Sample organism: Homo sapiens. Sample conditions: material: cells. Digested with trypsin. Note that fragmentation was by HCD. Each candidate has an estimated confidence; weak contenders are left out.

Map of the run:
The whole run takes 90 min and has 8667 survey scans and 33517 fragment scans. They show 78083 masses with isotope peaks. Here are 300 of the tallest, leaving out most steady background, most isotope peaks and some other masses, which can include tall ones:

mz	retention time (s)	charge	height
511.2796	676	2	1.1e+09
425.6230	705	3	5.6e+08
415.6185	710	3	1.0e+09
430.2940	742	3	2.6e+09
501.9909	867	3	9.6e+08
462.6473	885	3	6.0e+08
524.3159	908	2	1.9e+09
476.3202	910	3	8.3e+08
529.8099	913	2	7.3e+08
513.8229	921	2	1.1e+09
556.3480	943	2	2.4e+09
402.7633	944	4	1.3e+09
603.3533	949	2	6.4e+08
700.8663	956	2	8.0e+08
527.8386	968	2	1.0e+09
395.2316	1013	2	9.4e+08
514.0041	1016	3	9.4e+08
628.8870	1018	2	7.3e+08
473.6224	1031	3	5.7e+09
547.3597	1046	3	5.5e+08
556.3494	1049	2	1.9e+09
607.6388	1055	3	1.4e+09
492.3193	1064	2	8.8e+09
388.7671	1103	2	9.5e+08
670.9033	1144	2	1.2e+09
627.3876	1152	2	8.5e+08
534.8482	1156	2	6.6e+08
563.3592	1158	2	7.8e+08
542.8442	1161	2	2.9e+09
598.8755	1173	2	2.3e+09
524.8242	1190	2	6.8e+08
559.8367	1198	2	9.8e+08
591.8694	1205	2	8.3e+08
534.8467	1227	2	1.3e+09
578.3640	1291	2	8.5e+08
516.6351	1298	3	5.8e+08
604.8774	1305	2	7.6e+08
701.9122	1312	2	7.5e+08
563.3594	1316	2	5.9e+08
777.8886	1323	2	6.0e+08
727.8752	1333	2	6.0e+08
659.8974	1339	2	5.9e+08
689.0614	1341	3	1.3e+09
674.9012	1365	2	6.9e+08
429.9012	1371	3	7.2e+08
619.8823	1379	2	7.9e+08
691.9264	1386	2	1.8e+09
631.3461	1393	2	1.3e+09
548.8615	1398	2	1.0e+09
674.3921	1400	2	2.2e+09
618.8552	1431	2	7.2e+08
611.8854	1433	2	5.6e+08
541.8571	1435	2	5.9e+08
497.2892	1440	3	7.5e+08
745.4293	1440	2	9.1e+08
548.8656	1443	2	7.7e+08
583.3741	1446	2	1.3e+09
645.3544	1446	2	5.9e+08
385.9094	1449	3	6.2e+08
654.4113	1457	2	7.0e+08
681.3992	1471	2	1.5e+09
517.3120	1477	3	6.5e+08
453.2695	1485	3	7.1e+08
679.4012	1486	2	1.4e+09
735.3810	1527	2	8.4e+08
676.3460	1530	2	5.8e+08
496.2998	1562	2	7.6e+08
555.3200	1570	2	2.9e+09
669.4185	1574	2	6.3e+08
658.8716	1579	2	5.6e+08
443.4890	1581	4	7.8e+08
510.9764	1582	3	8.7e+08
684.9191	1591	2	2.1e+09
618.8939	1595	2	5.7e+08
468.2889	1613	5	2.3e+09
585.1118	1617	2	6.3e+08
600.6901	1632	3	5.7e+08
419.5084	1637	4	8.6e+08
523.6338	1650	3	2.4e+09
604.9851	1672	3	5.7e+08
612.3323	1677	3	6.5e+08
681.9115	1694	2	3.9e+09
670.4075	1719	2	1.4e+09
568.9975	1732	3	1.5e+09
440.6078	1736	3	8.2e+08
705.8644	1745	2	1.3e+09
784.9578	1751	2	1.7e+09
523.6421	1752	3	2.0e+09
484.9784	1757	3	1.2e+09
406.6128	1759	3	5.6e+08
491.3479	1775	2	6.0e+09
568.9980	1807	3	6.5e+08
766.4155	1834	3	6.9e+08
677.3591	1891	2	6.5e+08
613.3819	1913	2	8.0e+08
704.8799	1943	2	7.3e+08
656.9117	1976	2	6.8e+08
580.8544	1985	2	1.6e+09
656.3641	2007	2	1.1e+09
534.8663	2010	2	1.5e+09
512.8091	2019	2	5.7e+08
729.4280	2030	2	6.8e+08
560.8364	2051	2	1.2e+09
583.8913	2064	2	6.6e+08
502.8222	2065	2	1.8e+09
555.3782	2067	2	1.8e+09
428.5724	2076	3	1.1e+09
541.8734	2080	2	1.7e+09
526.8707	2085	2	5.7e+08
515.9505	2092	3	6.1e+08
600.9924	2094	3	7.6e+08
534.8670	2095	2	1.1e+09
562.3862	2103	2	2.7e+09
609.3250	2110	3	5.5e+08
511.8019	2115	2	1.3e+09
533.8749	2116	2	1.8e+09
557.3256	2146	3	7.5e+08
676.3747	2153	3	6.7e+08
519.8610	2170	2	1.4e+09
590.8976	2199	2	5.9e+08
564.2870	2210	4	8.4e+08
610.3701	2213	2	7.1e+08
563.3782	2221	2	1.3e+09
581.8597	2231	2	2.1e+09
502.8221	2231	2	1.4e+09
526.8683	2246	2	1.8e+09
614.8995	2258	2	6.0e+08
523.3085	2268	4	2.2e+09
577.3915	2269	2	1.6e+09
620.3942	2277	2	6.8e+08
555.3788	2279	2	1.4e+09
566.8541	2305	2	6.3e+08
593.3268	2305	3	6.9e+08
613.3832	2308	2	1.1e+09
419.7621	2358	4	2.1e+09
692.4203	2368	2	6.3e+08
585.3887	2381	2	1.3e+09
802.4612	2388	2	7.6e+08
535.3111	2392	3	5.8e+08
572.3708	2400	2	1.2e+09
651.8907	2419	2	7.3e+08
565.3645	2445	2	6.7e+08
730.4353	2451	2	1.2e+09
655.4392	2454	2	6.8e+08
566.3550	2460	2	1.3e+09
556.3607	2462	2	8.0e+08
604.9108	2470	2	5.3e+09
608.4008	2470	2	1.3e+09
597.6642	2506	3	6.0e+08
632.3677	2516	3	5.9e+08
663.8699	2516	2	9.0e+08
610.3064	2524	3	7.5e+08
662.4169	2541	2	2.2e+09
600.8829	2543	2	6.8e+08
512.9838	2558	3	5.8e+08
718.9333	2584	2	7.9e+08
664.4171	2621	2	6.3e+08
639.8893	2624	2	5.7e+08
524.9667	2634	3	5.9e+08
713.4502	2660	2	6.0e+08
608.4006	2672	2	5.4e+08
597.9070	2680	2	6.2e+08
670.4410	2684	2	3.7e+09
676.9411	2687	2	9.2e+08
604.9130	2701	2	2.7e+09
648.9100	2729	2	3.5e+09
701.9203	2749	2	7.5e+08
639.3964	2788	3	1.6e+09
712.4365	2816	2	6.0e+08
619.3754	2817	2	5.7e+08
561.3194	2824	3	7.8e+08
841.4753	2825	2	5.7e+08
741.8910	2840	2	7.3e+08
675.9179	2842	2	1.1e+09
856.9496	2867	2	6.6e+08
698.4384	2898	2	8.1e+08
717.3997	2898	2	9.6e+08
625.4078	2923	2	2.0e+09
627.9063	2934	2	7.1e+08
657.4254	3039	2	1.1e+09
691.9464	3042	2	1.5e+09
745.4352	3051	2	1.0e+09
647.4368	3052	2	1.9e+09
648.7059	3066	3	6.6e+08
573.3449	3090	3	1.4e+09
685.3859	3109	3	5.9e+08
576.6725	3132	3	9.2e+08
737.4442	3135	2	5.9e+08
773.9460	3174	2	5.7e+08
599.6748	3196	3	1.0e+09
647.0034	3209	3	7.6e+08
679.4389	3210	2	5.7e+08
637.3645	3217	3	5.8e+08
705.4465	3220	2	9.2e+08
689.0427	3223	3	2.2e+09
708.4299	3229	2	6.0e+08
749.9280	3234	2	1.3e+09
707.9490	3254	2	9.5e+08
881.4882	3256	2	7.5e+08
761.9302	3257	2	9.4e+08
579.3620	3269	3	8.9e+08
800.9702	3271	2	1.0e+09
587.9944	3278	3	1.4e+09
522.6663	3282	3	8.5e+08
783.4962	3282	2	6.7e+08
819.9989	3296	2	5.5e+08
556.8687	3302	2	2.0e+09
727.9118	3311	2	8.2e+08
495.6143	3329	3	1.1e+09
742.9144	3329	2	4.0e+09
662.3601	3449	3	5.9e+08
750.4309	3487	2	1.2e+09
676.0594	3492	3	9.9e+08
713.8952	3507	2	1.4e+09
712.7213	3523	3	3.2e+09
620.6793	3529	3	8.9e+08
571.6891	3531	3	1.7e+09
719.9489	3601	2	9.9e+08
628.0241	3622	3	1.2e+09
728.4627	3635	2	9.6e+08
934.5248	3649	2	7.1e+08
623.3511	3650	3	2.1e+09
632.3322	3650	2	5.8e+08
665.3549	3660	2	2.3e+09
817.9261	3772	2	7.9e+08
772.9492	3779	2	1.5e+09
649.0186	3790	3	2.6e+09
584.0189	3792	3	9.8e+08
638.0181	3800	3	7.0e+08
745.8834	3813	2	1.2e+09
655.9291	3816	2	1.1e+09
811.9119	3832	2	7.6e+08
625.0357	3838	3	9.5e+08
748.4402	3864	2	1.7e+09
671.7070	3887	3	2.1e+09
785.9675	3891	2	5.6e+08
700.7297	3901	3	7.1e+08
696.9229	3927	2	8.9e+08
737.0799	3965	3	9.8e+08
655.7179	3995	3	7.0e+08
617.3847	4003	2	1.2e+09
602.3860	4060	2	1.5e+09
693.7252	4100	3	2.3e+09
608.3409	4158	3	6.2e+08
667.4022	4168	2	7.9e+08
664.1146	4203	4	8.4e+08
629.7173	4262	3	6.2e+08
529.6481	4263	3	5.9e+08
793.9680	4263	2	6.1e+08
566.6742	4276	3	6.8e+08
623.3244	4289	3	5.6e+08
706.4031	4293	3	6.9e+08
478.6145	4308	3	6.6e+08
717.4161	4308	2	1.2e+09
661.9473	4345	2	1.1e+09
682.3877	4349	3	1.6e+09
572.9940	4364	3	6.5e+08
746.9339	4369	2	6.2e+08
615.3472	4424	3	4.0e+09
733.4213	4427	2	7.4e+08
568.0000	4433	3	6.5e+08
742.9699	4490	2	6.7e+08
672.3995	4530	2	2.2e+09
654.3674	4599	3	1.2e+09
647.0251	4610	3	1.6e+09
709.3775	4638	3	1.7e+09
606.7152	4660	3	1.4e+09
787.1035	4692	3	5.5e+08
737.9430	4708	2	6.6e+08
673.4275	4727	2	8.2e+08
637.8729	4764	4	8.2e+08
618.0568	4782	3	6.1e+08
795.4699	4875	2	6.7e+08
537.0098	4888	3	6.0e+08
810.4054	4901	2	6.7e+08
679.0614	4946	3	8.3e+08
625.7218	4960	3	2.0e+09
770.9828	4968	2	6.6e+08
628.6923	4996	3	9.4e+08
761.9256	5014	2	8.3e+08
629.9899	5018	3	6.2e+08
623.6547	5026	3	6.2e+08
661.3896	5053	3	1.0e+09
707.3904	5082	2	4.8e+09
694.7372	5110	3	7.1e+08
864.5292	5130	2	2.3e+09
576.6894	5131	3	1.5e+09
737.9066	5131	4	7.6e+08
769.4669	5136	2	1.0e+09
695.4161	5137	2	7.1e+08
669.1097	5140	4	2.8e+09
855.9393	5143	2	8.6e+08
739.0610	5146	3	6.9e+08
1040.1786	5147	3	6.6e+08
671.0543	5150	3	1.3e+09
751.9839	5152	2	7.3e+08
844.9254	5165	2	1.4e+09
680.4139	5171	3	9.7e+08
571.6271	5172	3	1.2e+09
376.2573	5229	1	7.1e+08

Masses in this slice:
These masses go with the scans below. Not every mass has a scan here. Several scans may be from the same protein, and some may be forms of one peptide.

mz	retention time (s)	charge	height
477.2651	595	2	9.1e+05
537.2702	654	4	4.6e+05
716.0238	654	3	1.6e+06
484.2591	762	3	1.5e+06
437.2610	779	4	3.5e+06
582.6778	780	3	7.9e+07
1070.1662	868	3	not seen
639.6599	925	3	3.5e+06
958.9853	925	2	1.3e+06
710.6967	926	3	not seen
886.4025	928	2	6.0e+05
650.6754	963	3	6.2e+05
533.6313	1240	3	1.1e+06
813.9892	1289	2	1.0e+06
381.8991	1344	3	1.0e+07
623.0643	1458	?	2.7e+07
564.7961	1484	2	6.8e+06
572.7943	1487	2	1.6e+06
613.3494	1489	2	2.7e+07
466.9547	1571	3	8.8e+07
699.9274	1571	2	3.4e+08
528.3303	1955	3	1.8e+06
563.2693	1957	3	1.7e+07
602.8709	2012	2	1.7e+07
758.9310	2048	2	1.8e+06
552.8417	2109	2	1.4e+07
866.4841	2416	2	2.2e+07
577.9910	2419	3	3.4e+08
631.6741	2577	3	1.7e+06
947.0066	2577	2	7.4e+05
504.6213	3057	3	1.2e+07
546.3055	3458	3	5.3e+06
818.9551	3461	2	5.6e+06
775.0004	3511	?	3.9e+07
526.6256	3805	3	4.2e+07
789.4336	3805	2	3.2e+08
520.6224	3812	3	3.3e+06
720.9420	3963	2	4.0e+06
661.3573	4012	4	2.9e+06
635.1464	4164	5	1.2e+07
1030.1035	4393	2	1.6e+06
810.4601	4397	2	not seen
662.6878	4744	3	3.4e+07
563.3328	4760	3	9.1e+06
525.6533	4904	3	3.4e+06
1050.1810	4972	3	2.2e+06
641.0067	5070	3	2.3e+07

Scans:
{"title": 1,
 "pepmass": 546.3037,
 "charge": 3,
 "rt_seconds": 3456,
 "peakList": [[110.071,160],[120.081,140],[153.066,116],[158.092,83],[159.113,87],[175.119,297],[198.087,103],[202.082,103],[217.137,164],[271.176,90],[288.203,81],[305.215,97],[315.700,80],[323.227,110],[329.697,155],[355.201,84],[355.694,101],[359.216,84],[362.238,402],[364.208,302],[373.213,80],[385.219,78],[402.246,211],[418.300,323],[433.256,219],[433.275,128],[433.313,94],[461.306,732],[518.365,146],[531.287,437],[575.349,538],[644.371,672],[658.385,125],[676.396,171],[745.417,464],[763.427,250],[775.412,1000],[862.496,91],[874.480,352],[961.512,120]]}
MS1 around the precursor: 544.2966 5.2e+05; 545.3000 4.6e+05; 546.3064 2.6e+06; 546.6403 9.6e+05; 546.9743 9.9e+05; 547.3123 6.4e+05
Annotated peaks:
158.092  y1-17
175.119  y1
271.176  y2-17
288.203  y2
305.215  intact tag
362.238  b1
385.219  y3-17
402.246  y3
433.313  a2
461.306  b2
531.287  y4
575.349  b3
644.371  y5
658.385  b4-18
676.396  b4
745.417  b5-18
763.427  b5
775.412  y6
862.496  b6
874.480  y7
961.512  y8
Proposed sequence: (+304.21)-GVNTSVMLENLR
Confidence: secure, 99%
Close rivals: none in contention

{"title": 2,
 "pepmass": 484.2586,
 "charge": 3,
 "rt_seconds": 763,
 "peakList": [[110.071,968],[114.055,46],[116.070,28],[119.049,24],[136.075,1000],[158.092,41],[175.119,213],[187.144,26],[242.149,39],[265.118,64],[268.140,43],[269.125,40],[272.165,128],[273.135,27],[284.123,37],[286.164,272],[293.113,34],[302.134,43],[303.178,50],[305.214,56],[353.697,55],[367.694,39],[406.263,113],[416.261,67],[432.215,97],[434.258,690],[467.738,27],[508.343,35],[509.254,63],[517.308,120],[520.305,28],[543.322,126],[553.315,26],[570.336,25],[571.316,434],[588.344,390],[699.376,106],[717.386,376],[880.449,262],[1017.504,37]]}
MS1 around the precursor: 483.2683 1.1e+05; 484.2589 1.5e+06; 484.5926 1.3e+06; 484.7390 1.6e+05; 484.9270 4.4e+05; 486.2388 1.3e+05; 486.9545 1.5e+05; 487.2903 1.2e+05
Annotated peaks:
110.071  imm H
136.075  imm Y
158.092  y1-17
175.119  y1
242.149  internal IQ
265.118  internal YE-28
284.123  internal EAT-18
286.164  b2^2+
293.113  internal YE
302.134  internal EAT
303.178  y2
305.214  intact tag
367.694  b3^2+
406.263  a1
416.261  y3
432.215  b4^2+
434.258  b1
467.738  b5^2+
509.254  y8^2+
517.308  y4
543.322  a2
570.336  y5-18
571.316  b2
588.344  y5
699.376  y6-18
717.386  y6
880.449  y7
1017.504  y8
Proposed sequence: (+304.21)-EHYEATIQR
Confidence: secure, 99%
Close rivals: none in contention

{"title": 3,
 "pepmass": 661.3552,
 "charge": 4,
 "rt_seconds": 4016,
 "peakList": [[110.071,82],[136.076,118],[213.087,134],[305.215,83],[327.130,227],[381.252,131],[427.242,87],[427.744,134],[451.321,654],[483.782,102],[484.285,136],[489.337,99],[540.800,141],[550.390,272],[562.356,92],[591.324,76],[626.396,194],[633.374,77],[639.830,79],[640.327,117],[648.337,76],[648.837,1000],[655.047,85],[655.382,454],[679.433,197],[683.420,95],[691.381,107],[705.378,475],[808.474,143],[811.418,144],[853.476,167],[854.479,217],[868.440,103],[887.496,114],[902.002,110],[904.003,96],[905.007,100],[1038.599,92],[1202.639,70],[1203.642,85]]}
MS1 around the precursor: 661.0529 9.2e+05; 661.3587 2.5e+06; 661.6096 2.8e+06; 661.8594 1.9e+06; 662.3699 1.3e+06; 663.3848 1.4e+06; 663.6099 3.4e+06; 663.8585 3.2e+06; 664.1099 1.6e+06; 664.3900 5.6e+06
Annotated peaks:
110.071  imm H
213.087  internal PD
305.215  intact tag
327.130  internal PDN
451.321  y1
483.782  b6^2+
489.337  b2
540.800  b7^2+
550.390  y2
591.324  b8^2+
626.396  b3
639.830  b9-18^2+
640.327  b9-17^2+
648.837  b9^2+
679.433  y3
683.420  b4
705.378  b10^2+
808.474  y4
811.418  b12^2+
868.440  b13^2+
Proposed sequence: (+304.21)-ALHGPWNTDLPDNVEEVK(+304.21)
Confidence: secure, 99%
Close rivals: none in contention

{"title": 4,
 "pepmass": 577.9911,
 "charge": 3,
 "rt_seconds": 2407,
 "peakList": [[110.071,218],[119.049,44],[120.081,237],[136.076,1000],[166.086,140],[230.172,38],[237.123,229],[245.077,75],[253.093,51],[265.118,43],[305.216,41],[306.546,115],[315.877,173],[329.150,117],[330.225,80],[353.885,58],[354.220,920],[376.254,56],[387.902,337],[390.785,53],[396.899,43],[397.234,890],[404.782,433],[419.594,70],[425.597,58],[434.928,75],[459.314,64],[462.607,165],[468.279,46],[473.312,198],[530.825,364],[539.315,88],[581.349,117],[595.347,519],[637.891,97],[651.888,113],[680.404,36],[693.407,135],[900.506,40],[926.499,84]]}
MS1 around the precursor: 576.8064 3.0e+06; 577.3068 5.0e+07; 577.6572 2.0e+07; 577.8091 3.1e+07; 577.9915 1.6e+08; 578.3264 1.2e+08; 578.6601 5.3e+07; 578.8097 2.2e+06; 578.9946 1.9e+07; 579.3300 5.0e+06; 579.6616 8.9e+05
Annotated peaks:
110.071  imm H
120.081  imm F
136.076  imm Y
166.086  y1
237.123  internal TY-28
245.077  internal DE
253.093  internal HD
265.118  internal TY
305.216  intact tag
329.150  y2
376.254  b1
404.782  b2^2+
473.312  b3^2+
530.825  b4^2+
595.347  b5^2+
651.888  b6^2+
693.407  b7-18^2+
Proposed sequence: (+304.21)-AK(+304.21)HDELTYF
Confidence: secure, 99%
Close rivals: none in contention

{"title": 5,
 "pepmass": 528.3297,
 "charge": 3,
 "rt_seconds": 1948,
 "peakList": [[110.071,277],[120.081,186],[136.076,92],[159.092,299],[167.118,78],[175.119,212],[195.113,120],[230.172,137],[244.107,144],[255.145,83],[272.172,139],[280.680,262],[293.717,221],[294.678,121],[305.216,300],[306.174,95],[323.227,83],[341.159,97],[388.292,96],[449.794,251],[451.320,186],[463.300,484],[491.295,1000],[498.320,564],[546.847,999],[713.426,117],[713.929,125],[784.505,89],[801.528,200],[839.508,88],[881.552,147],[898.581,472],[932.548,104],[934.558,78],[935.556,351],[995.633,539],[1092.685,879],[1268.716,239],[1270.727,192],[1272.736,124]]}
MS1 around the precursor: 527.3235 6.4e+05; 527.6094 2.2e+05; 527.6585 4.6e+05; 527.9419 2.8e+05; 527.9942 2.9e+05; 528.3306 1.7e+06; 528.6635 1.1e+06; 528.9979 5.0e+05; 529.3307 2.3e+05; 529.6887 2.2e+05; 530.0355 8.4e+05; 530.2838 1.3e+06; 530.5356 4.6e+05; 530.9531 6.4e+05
Annotated peaks:
159.092  imm W
167.118  internal PP-28
175.119  y1
195.113  internal PP
255.145  y2-17
272.172  y2
305.216  intact tag
449.794  y5^2+
463.300  a1
491.295  b1
498.320  y6^2+
546.847  y7^2+
784.505  y4-17
801.528  y4
881.552  y5-17
898.581  y5
995.633  y6
1092.685  y7
Proposed sequence: (+304.21)-WPPPPK(+304.21)PR
Confidence: secure, 99%
Close rivals: none in contention

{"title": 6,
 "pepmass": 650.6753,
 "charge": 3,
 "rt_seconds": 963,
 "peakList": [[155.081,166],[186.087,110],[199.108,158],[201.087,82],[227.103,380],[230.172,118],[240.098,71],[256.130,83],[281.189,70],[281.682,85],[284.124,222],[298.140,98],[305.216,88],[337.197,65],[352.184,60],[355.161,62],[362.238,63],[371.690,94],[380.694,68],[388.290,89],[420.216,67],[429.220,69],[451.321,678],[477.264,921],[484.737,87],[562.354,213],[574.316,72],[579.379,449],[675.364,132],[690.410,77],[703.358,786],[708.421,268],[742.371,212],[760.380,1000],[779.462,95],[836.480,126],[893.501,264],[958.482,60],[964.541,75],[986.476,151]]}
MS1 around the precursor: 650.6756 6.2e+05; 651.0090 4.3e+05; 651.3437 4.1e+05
Annotated peaks:
155.081  internal GP
186.087  internal AGG
199.108  internal PE-28
201.087  internal EA
227.103  internal PE
281.682  y2-17^2+
284.124  internal PEG
298.140  internal PEA
305.216  intact tag
355.161  internal GPEA
362.238  b1
451.321  y1
477.264  b2
562.354  y2-17
574.316  b3
579.379  y2
675.364  a4
690.410  y3-18
703.358  b4
708.421  y3
742.371  b5-18
760.380  b5
779.462  y4
836.480  y5
893.501  y6
958.482  a7
964.541  y7
986.476  b7
Proposed sequence: (+304.21)-GDPEGPEAGGAEQK(+304.21)
Confidence: secure, 99%
Close rivals: none in contention

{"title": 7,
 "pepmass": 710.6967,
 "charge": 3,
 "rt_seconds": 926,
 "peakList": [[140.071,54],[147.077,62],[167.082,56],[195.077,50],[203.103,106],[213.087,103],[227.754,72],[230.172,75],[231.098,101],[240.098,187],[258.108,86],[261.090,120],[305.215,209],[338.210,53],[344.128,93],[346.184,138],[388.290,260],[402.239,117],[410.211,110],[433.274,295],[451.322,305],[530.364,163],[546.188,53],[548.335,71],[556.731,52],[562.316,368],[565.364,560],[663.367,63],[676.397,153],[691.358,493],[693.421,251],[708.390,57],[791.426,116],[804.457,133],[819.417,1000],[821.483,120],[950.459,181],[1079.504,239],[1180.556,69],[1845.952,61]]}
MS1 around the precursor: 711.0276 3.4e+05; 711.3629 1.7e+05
Annotated peaks:
203.103  internal ET-28
213.087  internal ET-18
231.098  internal ET
240.098  internal EQ-18
258.108  internal EQ
261.090  internal ME
305.215  intact tag
433.274  b1
451.322  y1
548.335  y2-17
562.316  b2
565.364  y2
663.367  a3
676.397  y3-17
691.358  b3
693.421  y3
791.426  a4
804.457  y4-17
819.417  b4
821.483  y4
950.459  b5
1079.504  b6
1180.556  b7
Proposed sequence: (+304.21)-QEEQMETEQQNK(+304.21)
Confidence: secure, 99%
Close rivals: none in contention

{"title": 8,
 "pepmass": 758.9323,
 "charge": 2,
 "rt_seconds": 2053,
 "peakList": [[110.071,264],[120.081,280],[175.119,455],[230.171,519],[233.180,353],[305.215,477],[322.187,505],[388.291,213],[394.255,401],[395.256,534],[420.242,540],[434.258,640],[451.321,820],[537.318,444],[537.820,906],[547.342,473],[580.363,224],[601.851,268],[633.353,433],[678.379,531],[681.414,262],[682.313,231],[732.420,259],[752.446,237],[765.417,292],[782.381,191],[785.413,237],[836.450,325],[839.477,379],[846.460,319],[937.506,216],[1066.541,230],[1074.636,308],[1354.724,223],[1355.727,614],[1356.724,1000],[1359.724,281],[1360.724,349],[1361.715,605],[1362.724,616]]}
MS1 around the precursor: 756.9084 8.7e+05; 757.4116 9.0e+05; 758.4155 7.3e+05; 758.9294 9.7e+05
Annotated peaks:
305.215  intact tag
420.242  y5^2+
434.258  b1
451.321  y1
547.342  b2
580.363  y2
678.379  b3
681.414  y3
752.446  y4
765.417  b4
836.450  b5
839.477  y5
937.506  b6
1066.541  b7
Proposed sequence: (+304.21)-ELMSATEK(+304.21)
Confidence: secure, 99%
Close rivals: none in contention

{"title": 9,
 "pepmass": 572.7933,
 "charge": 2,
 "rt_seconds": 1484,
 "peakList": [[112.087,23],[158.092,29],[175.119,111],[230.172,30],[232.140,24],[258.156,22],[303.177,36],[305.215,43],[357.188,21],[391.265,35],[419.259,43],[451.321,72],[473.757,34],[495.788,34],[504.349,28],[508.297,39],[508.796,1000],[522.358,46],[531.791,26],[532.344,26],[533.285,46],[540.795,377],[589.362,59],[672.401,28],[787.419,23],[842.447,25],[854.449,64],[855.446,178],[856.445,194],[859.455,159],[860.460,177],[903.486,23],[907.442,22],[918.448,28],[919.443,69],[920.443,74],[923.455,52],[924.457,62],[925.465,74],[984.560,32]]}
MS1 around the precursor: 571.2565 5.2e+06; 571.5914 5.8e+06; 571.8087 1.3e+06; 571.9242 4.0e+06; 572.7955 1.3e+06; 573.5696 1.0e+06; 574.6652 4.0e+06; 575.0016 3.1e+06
Annotated peaks:
112.087  imm R-17
158.092  y1-17
175.119  y1
258.156  y2-64
305.215  intact tag
391.265  a1
419.259  b1
504.349  a2
532.344  b2
540.795  prec-64^2+
589.362  b3
672.401  b4-64
Proposed sequence: (+304.21)-NLGM(+15.99)SM(+15.99)R
Confidence: probable, 90%
Close rivals: none in contention

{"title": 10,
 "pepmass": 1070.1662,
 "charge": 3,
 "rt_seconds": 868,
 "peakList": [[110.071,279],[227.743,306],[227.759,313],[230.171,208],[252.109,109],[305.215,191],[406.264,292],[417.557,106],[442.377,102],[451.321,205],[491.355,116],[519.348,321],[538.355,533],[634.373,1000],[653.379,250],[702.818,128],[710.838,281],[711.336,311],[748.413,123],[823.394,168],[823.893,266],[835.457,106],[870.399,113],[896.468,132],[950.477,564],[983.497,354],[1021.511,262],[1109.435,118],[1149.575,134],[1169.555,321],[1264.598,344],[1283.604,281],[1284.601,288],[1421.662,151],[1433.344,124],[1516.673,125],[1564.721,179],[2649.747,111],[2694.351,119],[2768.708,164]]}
Annotated peaks:
110.071  imm H
252.109  internal HN
305.215  intact tag
406.264  b1
451.321  y1
491.355  a2
519.348  b2
538.355  y2
634.373  b3
653.379  y3
710.838  y10^2+
711.336  y10^2+ iso1
748.413  b5
823.394  y12^2+
823.893  y12^2+ iso1
835.457  b6
896.468  y5
950.477  b7
983.497  y6
1021.511  b8
1149.575  b9
1169.555  y8
1264.598  b10
1283.604  y9
1284.601  y9 iso1
Proposed sequence: (+304.21)-TLN(+0.98)GGSDAQDGNQPQHNGESNEDSK(+304.21)
Confidence: secure, 99%
Close rivals: none in contention

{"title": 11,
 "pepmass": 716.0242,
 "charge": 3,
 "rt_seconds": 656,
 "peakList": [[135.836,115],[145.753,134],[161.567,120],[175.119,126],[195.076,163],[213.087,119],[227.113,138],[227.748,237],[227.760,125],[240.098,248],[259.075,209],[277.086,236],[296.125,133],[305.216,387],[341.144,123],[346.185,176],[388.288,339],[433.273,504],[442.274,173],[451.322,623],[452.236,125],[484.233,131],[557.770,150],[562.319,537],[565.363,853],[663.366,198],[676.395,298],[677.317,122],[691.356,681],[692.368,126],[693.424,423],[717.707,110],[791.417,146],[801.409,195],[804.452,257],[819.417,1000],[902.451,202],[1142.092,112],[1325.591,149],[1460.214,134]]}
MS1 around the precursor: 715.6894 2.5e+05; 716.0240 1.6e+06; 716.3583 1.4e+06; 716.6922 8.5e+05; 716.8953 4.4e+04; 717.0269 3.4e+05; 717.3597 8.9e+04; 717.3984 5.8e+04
Compared with scan 7, this peptide measures about 15.98 Da heavier. Shared peaks include that scan's b1, b2, b3, b4, y1, y2 and y3.
Annotated peaks:
259.075  internal M(+15.99)E-18
277.086  internal M(+15.99)E
305.216  intact tag
433.273  b1
451.322  y1
562.319  b2
565.363  y2
663.366  a3
676.395  y3-17
691.356  b3
693.424  y3
801.409  b4-18
804.452  y4-17
819.417  b4
902.451  b5-64
1325.591  b8
Proposed sequence: (+304.21)-QEEQM(+15.99)ETEQQNK(+304.21)
Confidence: secure, 99%
Close rivals: none in contention

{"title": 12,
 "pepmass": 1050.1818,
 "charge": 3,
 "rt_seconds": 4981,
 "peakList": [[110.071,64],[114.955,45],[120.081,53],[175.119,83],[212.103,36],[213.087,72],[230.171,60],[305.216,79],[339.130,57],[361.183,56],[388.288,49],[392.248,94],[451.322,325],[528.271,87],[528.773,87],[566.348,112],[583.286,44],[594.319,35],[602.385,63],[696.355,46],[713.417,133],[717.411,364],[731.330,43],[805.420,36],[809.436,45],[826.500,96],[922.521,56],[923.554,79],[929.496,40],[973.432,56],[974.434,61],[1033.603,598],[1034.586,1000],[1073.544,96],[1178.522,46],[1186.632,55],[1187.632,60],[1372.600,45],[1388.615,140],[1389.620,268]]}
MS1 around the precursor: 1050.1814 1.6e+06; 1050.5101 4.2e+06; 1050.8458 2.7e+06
Annotated peaks:
120.081  imm F
175.119  y1
305.216  intact tag
361.183  y3
392.248  b1
602.385  b3
717.411  b4
731.330  y7
929.496  b6
973.432  y10
974.434  y10 iso1
1073.544  b8
1186.632  b9
1187.632  b9 iso1
1388.615  y14
Proposed sequence: (+304.21)-SPLDPDSGLLSC(+57.02)TLPNGFGGQSGPEGER
Confidence: probable, 90%
Close rivals: none in contention

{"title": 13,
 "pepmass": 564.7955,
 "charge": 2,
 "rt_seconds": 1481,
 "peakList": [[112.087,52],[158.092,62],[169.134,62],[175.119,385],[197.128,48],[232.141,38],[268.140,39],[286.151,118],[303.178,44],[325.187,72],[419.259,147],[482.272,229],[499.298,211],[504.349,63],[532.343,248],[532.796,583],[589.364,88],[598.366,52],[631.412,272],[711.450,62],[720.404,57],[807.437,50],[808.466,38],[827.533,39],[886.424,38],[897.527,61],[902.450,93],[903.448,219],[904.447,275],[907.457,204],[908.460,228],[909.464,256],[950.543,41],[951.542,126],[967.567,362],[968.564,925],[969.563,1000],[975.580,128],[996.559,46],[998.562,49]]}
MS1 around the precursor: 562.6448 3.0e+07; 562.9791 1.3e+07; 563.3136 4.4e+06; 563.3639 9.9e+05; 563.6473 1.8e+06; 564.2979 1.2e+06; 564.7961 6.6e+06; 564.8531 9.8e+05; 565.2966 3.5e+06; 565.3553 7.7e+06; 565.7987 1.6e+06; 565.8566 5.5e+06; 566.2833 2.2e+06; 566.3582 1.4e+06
Against scan 9, the neutral mass is about 16.00 Da lighter. The peaks in common include scan 9's b1, b2, b3 and y1.
Annotated peaks:
112.087  imm R-17
158.092  y1-17
175.119  y1
419.259  b1
504.349  a2
532.343  b2
532.796  prec-64^2+
589.364  b3
720.404  b4
807.437  b5
Proposed sequence: (+304.21)-NLGMSM(+15.99)R
Confidence: secure, 98%
Close rivals: none in contention
Probable second peptide in the scan: (+304.21)-NLVPVQR (2+, m/z 565.36): y2 303.178, y4 499.298, y5 598.366, b3 631.412, y6 711.450, b5 827.533

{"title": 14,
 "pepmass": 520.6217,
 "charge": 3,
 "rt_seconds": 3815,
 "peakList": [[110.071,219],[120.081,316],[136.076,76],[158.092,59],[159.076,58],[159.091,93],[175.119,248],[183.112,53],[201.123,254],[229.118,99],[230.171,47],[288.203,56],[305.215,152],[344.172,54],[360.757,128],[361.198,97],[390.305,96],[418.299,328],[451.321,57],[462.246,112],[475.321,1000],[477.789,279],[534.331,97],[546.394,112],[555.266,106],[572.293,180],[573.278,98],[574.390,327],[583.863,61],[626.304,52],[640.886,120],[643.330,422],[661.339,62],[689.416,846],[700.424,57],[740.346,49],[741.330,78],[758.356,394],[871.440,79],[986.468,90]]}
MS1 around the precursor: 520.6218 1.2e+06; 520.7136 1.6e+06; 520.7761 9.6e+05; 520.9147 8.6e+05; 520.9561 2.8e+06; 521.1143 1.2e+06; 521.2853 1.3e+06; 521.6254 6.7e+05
Annotated peaks: no assignments
Proposed sequence: no reliable match

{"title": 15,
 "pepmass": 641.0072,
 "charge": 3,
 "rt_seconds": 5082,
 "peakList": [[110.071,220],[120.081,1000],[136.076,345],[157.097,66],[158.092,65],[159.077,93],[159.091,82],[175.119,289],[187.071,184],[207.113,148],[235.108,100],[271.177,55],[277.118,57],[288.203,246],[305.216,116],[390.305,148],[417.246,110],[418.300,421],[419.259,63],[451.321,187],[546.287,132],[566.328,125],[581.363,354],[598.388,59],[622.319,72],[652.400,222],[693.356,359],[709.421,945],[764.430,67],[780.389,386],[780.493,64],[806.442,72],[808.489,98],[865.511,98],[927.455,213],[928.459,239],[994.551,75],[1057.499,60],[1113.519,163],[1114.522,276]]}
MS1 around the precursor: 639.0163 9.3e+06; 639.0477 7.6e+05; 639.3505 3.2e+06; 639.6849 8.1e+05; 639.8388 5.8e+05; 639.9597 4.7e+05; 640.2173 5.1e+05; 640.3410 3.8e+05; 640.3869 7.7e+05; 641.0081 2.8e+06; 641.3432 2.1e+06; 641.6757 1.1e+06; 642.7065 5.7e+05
Annotated peaks:
120.081  imm F
136.076  imm Y
157.097  internal GV
158.092  y1-17
159.077  internal GE-28
175.119  y1
187.071  internal GE
207.113  internal YA-28
235.108  internal YA
271.177  y2-17
277.118  internal EF
288.203  y2
305.216  intact tag
390.305  a1
417.246  y3
418.300  b1
546.287  y4
581.363  b2
652.400  b3
693.356  y5
709.421  b4
780.389  y6
780.493  a5
808.489  b5
865.511  b6
927.455  y7
928.459  y7 iso1
994.551  b7
1113.519  y9
Proposed sequence: (+304.21)-IYAGVGEFSFEEIR
Confidence: secure, 99%
Close rivals: none in contention

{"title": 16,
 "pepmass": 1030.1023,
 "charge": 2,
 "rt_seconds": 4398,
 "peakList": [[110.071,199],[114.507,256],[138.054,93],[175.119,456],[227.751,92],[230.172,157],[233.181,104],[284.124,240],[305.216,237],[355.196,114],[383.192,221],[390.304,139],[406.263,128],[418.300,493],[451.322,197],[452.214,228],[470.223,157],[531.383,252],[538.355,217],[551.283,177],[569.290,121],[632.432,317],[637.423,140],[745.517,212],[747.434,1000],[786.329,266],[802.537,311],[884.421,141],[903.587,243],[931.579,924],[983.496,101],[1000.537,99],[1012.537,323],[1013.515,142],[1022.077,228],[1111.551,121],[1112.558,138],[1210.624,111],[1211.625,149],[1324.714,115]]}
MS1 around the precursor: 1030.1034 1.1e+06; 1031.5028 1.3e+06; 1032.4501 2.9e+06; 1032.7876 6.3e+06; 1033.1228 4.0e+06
Annotated peaks:
305.216  intact tag
406.263  b1
451.322  y1
538.355  y2
637.423  y3
884.421  b5
983.496  b6
1111.551  b8
1112.558  b8 iso1
1210.624  b9
1211.625  b9 iso1
Proposed sequence: (+304.21)-TFNC(+57.02)GVGAVLVVSK(+304.21)
Confidence: probable, 90%
Close rivals: none in contention

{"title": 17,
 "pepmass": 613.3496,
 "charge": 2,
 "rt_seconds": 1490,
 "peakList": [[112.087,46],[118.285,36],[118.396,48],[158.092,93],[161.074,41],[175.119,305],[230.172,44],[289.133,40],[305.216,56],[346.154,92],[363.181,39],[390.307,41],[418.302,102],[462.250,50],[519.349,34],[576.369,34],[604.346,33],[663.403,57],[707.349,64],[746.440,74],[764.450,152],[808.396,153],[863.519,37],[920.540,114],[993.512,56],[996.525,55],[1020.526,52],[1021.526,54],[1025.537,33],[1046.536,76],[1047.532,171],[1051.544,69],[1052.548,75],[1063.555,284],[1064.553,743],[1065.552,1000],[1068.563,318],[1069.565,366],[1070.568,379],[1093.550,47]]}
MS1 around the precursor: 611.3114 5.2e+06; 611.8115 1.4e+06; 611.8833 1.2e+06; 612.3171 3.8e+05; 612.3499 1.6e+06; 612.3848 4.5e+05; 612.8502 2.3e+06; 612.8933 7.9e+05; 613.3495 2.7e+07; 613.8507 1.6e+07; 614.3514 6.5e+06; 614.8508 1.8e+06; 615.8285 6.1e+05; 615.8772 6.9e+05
Annotated peaks:
112.087  imm R-17
158.092  y1-17
175.119  y1
289.133  y2-17
305.216  intact tag
346.154  y3-17
363.181  y3
390.307  a1
418.302  b1
462.250  y4
519.349  b2
576.369  b3
604.346  prec-18^2+
663.403  b4
707.349  y7
746.440  b5-18
764.450  b5
808.396  y8
863.519  b6
920.540  b7
Proposed sequence: (+304.21)-LTGSTVGMR
Confidence: secure, 99%
Close rivals: none in contention

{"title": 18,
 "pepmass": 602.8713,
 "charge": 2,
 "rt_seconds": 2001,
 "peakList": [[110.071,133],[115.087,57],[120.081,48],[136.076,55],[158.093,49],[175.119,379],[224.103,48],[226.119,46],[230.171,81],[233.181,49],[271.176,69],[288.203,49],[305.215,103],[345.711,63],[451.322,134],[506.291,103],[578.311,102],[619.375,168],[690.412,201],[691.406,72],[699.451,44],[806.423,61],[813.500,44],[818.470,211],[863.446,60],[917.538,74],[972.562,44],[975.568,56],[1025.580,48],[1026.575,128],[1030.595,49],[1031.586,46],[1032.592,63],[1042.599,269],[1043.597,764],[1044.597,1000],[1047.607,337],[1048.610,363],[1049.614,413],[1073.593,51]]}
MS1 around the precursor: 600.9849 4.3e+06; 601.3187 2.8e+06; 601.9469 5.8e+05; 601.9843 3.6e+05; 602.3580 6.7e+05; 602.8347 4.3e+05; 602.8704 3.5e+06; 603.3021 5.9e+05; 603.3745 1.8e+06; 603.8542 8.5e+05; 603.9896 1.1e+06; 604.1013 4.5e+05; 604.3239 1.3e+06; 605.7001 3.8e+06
Annotated peaks:
158.093  y1-17
175.119  y1
271.176  y2-17
288.203  y2
305.215  intact tag
506.291  b2
619.375  b3
690.412  b4
699.451  y6
813.500  y7
818.470  b5
917.538  b6
Proposed sequence: (+304.21)-SNLAQVIR
Confidence: secure, 99%
Close rivals: none in contention

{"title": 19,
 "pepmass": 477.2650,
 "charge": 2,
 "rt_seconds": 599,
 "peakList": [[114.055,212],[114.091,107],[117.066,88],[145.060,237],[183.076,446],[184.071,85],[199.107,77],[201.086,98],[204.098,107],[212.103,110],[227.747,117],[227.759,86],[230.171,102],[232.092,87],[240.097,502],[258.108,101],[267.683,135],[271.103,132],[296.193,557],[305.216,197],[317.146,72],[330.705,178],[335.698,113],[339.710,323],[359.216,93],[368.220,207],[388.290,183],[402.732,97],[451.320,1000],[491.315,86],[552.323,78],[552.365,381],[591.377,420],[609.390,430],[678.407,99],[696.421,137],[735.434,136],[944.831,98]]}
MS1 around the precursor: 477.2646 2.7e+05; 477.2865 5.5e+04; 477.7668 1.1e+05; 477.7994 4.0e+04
Annotated peaks:
114.055  b1
117.066  internal SG-28
145.060  internal SG
183.076  b2-18
201.086  b2
232.092  internal SGS
240.097  b3-18
258.108  b3
305.216  intact tag
339.710  y4-18^2+
368.220  y5-18^2+
451.320  y1
552.365  y2
591.377  y3-18
609.390  y3
678.407  y4-18
696.421  y4
735.434  y5-18
Proposed sequence: (+42.01)-ASGSGTK(+304.21)
Confidence: secure, 99%
Close rivals: none in contention

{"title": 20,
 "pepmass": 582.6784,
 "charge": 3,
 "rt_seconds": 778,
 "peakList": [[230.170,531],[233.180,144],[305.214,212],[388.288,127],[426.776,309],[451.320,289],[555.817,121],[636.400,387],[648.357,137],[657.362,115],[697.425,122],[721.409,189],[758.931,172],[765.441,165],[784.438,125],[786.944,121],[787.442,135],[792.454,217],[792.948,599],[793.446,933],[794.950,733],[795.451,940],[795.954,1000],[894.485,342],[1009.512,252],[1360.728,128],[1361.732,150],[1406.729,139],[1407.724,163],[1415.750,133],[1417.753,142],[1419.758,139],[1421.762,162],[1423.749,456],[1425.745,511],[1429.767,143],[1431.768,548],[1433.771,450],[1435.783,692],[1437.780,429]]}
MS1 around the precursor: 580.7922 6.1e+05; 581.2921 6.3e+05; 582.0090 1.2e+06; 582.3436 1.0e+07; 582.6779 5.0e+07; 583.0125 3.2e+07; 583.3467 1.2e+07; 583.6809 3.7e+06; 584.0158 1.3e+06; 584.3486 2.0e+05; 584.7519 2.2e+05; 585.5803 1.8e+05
Annotated peaks:
305.214  intact tag
426.776  b2^2+
451.320  y1
555.817  b4^2+
636.400  y3
648.357  b6^2+
765.441  y4
894.485  y5
1009.512  y6
Proposed sequence: (+304.21)-K(+304.21)DEEGQK(+304.21)
Confidence: secure, 99%
Close rivals: none in contention

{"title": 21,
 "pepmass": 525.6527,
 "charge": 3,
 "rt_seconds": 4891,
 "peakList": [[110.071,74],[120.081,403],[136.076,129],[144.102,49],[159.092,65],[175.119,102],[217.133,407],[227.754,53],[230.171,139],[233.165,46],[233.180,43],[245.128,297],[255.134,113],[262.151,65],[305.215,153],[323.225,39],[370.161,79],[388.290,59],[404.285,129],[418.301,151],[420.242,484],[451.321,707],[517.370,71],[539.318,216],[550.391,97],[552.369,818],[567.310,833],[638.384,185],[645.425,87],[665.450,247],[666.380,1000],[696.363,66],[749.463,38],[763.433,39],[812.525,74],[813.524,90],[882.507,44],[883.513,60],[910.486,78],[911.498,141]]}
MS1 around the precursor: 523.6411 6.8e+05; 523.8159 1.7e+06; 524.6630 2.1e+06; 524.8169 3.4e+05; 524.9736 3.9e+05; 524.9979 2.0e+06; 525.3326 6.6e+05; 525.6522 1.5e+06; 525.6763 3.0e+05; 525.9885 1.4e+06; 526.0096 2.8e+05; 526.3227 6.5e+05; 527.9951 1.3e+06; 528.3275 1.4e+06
Annotated peaks:
120.081  imm F
217.133  internal PF-28
245.128  internal PF
305.215  intact tag
420.242  b1
451.321  y1
539.318  a2
552.369  y2
567.310  b2
638.384  a3
665.450  y3
666.380  b3
763.433  b4
812.525  y4
Proposed sequence: (+304.21)-DFVPFITK(+304.21)
Confidence: secure, 99%
Close rivals: none in contention

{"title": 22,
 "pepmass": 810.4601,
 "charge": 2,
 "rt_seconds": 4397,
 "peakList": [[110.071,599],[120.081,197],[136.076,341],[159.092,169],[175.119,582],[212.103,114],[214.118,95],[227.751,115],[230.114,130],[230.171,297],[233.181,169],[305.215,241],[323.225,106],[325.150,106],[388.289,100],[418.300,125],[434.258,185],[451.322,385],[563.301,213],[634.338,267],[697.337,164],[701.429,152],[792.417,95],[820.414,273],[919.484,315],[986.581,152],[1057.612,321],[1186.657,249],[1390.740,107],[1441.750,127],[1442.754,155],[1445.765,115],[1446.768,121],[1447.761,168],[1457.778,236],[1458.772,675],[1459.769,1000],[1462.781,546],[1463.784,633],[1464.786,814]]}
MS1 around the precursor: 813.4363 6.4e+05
Annotated peaks:
159.092  imm W
175.119  y1
305.215  intact tag
434.258  b1
563.301  b2
634.338  b3
701.429  y7
792.417  a4
820.414  b4
919.484  b5
986.581  y9
1057.612  y10
1186.657  y11
Proposed sequence: (+304.21)-EEAWVIGSVVAR
Confidence: secure, 99%
Close rivals: none in contention

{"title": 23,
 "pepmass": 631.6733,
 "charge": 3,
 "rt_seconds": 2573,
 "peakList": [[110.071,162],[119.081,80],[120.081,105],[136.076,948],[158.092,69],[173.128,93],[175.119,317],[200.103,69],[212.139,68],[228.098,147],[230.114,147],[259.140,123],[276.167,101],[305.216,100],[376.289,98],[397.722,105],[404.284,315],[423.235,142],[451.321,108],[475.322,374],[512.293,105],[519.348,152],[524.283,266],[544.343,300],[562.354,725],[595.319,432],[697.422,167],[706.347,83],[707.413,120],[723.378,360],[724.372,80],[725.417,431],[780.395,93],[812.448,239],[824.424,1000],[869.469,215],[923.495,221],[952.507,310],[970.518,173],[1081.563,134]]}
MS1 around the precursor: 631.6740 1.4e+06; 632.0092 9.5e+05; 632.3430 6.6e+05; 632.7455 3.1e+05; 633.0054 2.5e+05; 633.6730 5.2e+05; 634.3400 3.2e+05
Annotated peaks:
120.081  imm F
136.076  imm Y
158.092  y1-17
175.119  y1
200.103  internal QA
230.114  internal TQ
259.140  y2-17
276.167  y2
305.216  intact tag
376.289  a1
404.284  b1
423.235  y3
475.322  b2
524.283  y4
544.343  b3-18
562.354  b3
595.319  y5
697.422  a4
706.347  y6-17
723.378  y6
725.417  b4
812.448  b5
824.424  y7
869.469  b6
923.495  y8
952.507  b7-18
970.518  b7
1081.563  y10
Proposed sequence: (+304.21)-VASYSGTVTQATFTR
Confidence: secure, 99%
Close rivals: none in contention

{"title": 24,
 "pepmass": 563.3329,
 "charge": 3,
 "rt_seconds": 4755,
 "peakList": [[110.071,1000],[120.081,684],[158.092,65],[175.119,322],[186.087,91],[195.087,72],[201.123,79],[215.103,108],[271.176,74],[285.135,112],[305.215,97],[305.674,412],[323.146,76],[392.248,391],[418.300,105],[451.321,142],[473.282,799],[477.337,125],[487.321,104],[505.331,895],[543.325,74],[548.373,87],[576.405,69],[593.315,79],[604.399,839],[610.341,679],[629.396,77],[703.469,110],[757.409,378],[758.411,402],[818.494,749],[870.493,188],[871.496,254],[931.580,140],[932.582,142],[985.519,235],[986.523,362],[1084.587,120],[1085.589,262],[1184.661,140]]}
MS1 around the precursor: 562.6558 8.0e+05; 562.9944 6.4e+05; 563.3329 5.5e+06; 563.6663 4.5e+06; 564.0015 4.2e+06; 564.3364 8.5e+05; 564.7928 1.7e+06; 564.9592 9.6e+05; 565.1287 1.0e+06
Annotated peaks:
110.071  imm H
120.081  imm F
158.092  y1-17
175.119  y1
186.087  internal GQ
195.087  internal HG
215.103  internal VD
271.176  y2-17
285.135  internal FH
305.215  intact tag
305.674  y5^2+
323.146  internal HGQ
392.248  b1
473.282  y4
477.337  a2
487.321  b2-18
505.331  b2
576.405  a3
593.315  y5-17
604.399  b3
610.341  y5
703.469  b4
757.409  y6
818.494  b5
870.493  y7
931.580  b6
932.582  b6 iso1
985.519  y8
1084.587  y9
Proposed sequence: (+304.21)-SIVVDLFHGQLR
Confidence: secure, 99%
Close rivals: none in contention

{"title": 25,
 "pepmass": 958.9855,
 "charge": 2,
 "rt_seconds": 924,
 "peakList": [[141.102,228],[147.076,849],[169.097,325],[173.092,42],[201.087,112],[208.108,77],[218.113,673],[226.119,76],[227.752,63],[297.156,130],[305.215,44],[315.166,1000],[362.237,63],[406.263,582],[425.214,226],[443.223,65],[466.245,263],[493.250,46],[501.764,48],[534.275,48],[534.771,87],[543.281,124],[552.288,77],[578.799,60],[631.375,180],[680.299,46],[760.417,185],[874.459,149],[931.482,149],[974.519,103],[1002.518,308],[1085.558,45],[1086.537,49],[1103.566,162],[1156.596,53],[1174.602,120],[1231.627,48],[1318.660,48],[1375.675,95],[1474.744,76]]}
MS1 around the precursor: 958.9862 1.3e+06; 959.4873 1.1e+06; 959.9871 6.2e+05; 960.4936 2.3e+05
Annotated peaks:
141.102  internal PA-28
147.076  y1
169.097  internal PA
173.092  internal AT
201.087  y2-17
218.113  y2
226.119  internal PQ
297.156  y3-18
305.215  intact tag
315.166  y3
406.263  b1
425.214  y4-18
443.223  y4
631.375  b3
760.417  b4
874.459  b5
931.482  b6
974.519  a7
1002.518  b7
1085.558  b8-18
1086.537  b8-17
1103.566  b8
1156.596  b9-18
1174.602  b9
1231.627  b10
1318.660  b11
1375.675  b12
1474.744  b13
Proposed sequence: (+304.21)-TPQENGATAGSGVQPAQ
Confidence: secure, 99%
Close rivals: none in contention

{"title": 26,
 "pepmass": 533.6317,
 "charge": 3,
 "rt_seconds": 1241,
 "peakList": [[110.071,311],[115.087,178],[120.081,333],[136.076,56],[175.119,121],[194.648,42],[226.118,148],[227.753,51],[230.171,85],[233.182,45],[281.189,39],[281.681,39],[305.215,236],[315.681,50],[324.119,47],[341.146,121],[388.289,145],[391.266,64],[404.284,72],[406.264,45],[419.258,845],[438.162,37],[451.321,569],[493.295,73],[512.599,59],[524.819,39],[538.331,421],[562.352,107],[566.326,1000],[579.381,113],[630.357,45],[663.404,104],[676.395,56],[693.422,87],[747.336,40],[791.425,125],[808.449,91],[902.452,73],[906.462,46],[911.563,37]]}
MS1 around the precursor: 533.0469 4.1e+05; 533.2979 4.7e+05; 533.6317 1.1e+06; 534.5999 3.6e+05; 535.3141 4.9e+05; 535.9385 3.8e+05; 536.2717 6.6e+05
Annotated peaks:
120.081  imm F
226.118  internal PQ
281.681  y2-17^2+
305.215  intact tag
341.146  internal PQD
391.266  a1
419.258  b1
451.321  y1
538.331  a2
562.352  y2-17
566.326  b2
579.381  y2
676.395  y3-17
693.422  y3
808.449  y4
906.462  b5
Proposed sequence: (+304.21)-NFPQDNQK(+304.21)
Confidence: secure, 99%
Close rivals: none in contention

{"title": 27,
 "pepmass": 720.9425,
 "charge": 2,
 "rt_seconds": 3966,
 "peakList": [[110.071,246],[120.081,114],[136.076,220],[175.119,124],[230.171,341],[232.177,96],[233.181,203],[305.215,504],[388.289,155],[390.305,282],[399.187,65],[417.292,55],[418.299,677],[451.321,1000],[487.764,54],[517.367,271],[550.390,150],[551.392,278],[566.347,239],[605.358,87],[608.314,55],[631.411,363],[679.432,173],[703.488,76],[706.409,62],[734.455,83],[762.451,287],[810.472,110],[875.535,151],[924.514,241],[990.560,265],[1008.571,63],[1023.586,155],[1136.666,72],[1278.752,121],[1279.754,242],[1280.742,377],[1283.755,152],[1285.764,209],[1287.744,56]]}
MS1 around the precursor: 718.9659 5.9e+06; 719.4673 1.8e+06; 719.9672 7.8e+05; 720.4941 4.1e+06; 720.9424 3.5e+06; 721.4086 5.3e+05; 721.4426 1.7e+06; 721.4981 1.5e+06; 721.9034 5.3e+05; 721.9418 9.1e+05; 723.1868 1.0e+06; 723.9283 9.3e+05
Annotated peaks:
305.215  intact tag
390.305  a1
418.299  b1
451.321  y1
517.367  b2
566.347  y2
631.411  b3
679.432  y3
734.455  a4
762.451  b4
810.472  y4
875.535  b5
924.514  y5
990.560  b6
1023.586  y6
Proposed sequence: (+304.21)-IVNMLDK(+304.21)
Confidence: favoured, 80%
Close rivals: (+304.21)-LVNMLDK(+304.21) (outside chance, 20%)
Leucine and isoleucine cannot be told apart here.

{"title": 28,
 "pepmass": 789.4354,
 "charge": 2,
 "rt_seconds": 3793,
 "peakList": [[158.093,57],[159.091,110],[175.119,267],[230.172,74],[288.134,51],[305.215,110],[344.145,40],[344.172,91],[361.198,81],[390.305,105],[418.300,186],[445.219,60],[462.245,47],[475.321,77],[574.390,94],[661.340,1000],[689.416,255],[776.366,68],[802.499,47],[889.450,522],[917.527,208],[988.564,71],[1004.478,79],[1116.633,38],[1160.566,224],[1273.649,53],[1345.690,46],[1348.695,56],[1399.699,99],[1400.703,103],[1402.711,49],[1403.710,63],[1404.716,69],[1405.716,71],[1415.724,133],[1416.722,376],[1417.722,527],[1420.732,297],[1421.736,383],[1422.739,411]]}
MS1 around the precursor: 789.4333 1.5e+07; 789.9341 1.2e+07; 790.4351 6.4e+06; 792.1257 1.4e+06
Annotated peaks:
158.093  y1-17
159.091  imm W
175.119  y1
288.134  internal TW
305.215  intact tag
344.145  internal DLD
344.172  y2-17
361.198  y2
390.305  a1
418.300  b1
445.219  y3-17
462.245  y3
475.321  b2
574.390  b3
661.340  y5
689.416  b4
776.366  y6
802.499  b5
889.450  y7
917.527  b6
988.564  b7
1004.478  y8
1116.633  b8
1160.566  y10
Proposed sequence: (+304.21)-LGVDLDAQTWR
Confidence: secure, 99%
Close rivals: none in contention

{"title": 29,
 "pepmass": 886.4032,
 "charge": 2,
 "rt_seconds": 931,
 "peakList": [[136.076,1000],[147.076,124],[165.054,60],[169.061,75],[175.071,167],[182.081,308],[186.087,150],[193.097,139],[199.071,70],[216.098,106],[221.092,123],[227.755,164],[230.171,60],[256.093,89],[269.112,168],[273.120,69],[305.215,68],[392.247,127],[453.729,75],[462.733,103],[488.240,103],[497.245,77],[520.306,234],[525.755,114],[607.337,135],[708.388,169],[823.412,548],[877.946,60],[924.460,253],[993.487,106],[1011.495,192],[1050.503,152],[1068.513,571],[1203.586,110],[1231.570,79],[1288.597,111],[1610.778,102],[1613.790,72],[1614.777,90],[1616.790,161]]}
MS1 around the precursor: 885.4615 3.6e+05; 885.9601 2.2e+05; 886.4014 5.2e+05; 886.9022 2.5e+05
Annotated peaks: no assignments
Proposed sequence: no confident match

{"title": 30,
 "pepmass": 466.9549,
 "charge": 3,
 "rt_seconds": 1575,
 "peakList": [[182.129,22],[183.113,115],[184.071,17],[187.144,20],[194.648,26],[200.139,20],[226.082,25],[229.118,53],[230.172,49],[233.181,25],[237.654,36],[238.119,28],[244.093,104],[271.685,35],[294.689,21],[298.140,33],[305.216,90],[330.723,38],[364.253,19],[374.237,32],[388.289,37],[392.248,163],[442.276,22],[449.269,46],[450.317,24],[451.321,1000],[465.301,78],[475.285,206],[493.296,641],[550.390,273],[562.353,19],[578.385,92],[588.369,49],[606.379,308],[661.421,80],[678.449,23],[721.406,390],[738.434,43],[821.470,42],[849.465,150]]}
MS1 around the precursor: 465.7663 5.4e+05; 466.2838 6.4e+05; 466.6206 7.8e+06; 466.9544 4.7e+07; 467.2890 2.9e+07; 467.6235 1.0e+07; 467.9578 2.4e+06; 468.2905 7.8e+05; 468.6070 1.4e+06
Annotated peaks:
229.118  internal LD
244.093  internal DQ
305.216  intact tag
364.253  a1
392.248  b1
451.321  y1
465.301  a2
475.285  b2-18
493.296  b2
550.390  y2
578.385  a3
588.369  b3-18
606.379  b3
661.421  y3-17
678.449  y3
721.406  b4
821.470  a5
849.465  b5
Proposed sequence: (+304.21)-STLDQVK(+304.21)
Confidence: secure, 99%
Close rivals: none in contention

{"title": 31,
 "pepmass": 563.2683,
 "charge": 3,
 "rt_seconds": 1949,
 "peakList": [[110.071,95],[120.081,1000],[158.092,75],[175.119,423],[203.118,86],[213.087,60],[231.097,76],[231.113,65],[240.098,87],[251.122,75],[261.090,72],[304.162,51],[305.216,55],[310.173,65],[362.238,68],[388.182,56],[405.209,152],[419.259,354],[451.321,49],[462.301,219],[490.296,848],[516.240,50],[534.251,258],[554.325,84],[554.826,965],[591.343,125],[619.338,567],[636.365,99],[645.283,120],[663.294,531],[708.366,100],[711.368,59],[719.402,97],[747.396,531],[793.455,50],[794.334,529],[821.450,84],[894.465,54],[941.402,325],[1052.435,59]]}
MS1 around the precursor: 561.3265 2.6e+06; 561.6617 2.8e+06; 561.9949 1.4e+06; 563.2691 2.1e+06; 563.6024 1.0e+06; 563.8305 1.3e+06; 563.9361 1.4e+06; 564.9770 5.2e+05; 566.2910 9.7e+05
Annotated peaks:
120.081  imm F
158.092  y1-17
175.119  y1
213.087  internal ET-18
231.097  internal ET
261.090  internal ME
304.162  y2
305.216  intact tag
362.238  b1
388.182  y3-17
405.209  y3
419.259  b2
462.301  a3
490.296  b3
516.240  y4-18
534.251  y4
591.343  a4
619.338  b4
645.283  y5-18
663.294  y5
719.402  a5
747.396  b5
794.334  y6
894.465  b6
941.402  y7
1052.435  y8-17
Proposed sequence: (+304.21)-GGAEQFMEETER
Confidence: secure, 99%
Close rivals: none in contention

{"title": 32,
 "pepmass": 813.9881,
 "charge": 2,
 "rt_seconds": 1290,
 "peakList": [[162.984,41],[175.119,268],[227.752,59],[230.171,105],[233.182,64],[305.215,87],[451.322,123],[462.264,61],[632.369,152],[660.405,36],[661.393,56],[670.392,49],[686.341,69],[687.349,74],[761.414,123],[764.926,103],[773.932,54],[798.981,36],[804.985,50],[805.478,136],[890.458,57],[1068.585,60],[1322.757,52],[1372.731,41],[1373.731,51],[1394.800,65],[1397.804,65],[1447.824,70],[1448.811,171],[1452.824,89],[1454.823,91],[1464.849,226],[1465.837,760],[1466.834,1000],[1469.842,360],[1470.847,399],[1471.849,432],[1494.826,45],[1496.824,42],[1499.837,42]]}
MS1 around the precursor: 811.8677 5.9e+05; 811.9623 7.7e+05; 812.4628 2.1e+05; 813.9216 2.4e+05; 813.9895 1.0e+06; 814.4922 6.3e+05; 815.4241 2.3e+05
Annotated peaks:
175.119  y1
305.215  intact tag
462.264  y4
632.369  y6
661.393  b7-18^2+
670.392  b7^2+
761.414  y7
804.985  prec-18^2+
805.478  prec-17^2+
890.458  y8
1322.757  b7-17
Proposed sequence: (+304.21)-K(+304.21)EEAVSSLR
Confidence: secure, 99%
Close rivals: none in contention

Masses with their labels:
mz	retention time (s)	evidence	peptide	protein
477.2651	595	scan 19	(+42.01)-ASGSGTK(+304.21)	ZMAT2
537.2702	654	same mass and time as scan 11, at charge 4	(+304.21)-QEEQM(+15.99)ETEQQNK(+304.21)	PSIP1
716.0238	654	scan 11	(+304.21)-QEEQM(+15.99)ETEQQNK(+304.21)	PSIP1
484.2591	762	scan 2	(+304.21)-EHYEATIQR	CEP131
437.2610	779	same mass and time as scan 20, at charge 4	(+304.21)-K(+304.21)DEEGQK(+304.21)	PSIP1
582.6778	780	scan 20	(+304.21)-K(+304.21)DEEGQK(+304.21)	PSIP1
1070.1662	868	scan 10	(+304.21)-TLN(+0.98)GGSDAQDGNQPQHNGESNEDSK(+304.21)	PSIP1
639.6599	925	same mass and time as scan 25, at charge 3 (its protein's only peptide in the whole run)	(+304.21)-TPQENGATAGSGVQPAQ	AGPAT2 (rests on one peptide)
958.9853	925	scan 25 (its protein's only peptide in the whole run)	(+304.21)-TPQENGATAGSGVQPAQ	AGPAT2 (rests on one peptide)
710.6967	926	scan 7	(+304.21)-QEEQMETEQQNK(+304.21)	PSIP1
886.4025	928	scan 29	unknown	-
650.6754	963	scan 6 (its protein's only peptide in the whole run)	(+304.21)-GDPEGPEAGGAEQK(+304.21)	IRX5 (rests on one peptide)
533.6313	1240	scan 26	(+304.21)-NFPQDNQK(+304.21)	USP32 (or a close relative)
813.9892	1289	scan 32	(+304.21)-K(+304.21)EEAVSSLR	CEP131
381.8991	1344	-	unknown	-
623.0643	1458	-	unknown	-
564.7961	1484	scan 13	(+304.21)-NLGMSM(+15.99)R	ZMAT2
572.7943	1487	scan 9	(+304.21)-NLGM(+15.99)SM(+15.99)R	ZMAT2
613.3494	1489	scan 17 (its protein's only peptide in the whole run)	(+304.21)-LTGSTVGMR	MVD (rests on one peptide)
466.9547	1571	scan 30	(+304.21)-STLDQVK(+304.21)	ZMAT2
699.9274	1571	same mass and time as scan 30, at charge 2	(+304.21)-STLDQVK(+304.21)	ZMAT2
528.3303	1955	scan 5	(+304.21)-WPPPPK(+304.21)PR	SENP3
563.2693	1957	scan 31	(+304.21)-GGAEQFMEETER	CCT7
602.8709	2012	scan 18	(+304.21)-SNLAQVIR	CEP131
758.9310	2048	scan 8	(+304.21)-ELMSATEK(+304.21)	CEP131
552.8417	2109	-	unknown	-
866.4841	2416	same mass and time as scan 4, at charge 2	(+304.21)-AK(+304.21)HDELTYF	CSTB
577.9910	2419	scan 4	(+304.21)-AK(+304.21)HDELTYF	CSTB
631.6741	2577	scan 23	(+304.21)-VASYSGTVTQATFTR	TASOR2
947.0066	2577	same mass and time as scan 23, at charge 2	(+304.21)-VASYSGTVTQATFTR	TASOR2
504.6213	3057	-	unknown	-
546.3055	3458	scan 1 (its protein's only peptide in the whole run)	(+304.21)-GVNTSVMLENLR	SPAG5 (rests on one peptide)
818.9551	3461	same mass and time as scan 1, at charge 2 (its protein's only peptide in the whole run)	(+304.21)-GVNTSVMLENLR	SPAG5 (rests on one peptide)
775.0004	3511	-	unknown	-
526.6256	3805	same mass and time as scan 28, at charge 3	(+304.21)-LGVDLDAQTWR	GART
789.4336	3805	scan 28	(+304.21)-LGVDLDAQTWR	GART
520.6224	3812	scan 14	unknown	-
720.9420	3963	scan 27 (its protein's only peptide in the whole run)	(+304.21)-IVNMLDK(+304.21) (I or L uncertain)	EPHA4 (or a close relative) (rests on one peptide)
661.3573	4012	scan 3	(+304.21)-ALHGPWNTDLPDNVEEVK(+304.21)	TASOR2
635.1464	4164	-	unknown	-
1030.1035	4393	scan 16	(+304.21)-TFNC(+57.02)GVGAVLVVSK(+304.21)	GART
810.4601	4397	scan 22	(+304.21)-EEAWVIGSVVAR	GART
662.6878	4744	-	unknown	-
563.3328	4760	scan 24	(+304.21)-SIVVDLFHGQLR	USP32
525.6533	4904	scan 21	(+304.21)-DFVPFITK(+304.21)	TSC2
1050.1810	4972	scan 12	(+304.21)-SPLDPDSGLLSC(+57.02)TLPNGFGGQSGPEGER	SENP3
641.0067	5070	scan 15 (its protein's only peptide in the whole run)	(+304.21)-IYAGVGEFSFEEIR	BUB1B (rests on one peptide)

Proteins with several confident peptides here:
- Scans 2, 8, 18 and 32: 4 peptides of Centrosomal protein of 131 kDa (CEP131, Q9UPN4). These scans cover residues 621-629, 682-689, 994-1001 and 1047-1055 of its 1083 residues.
- Scans 3 and 23: 2 peptides of Protein TASOR 2 (TASOR2, Q5VWN6). These scans cover residues 773-790 and 965-979 of its 2430 residues.
- Scans 5 and 12: 2 peptides of Sentrin-specific protease 3 (SENP3, Q9H4L4). These scans cover residues 34-41 and 232-259 of its 574 residues.
- Scans 7, 10, 11 and 20: 3 peptides of PC4 and SFRS1-interacting protein (PSIP1, O75475). These scans cover residues 233-239, 318-329 and 477-501 of its 530 residues.
- Scans 9, 13, 19 and 30: 3 peptides of Zinc finger matrin-type protein 2 (ZMAT2, Q96NC0). These scans cover residues 2-8, 107-113 and 117-123 of its 199 residues.
- Scans 16, 22 and 28: 3 peptides of Trifunctional purine biosynthetic protein adenosine-3 (GART, P22102). These scans cover residues 698-708, 730-743 and 758-769 of its 1010 residues.
- Scans 24 and 26: 2 peptides of Ubiquitin carboxyl-terminal hydrolase 32 (USP32, Q8NFA0). These scans cover residues 877-888 and 976-983 of its 1604 residues. 1 of the peptides could also come from a close relative.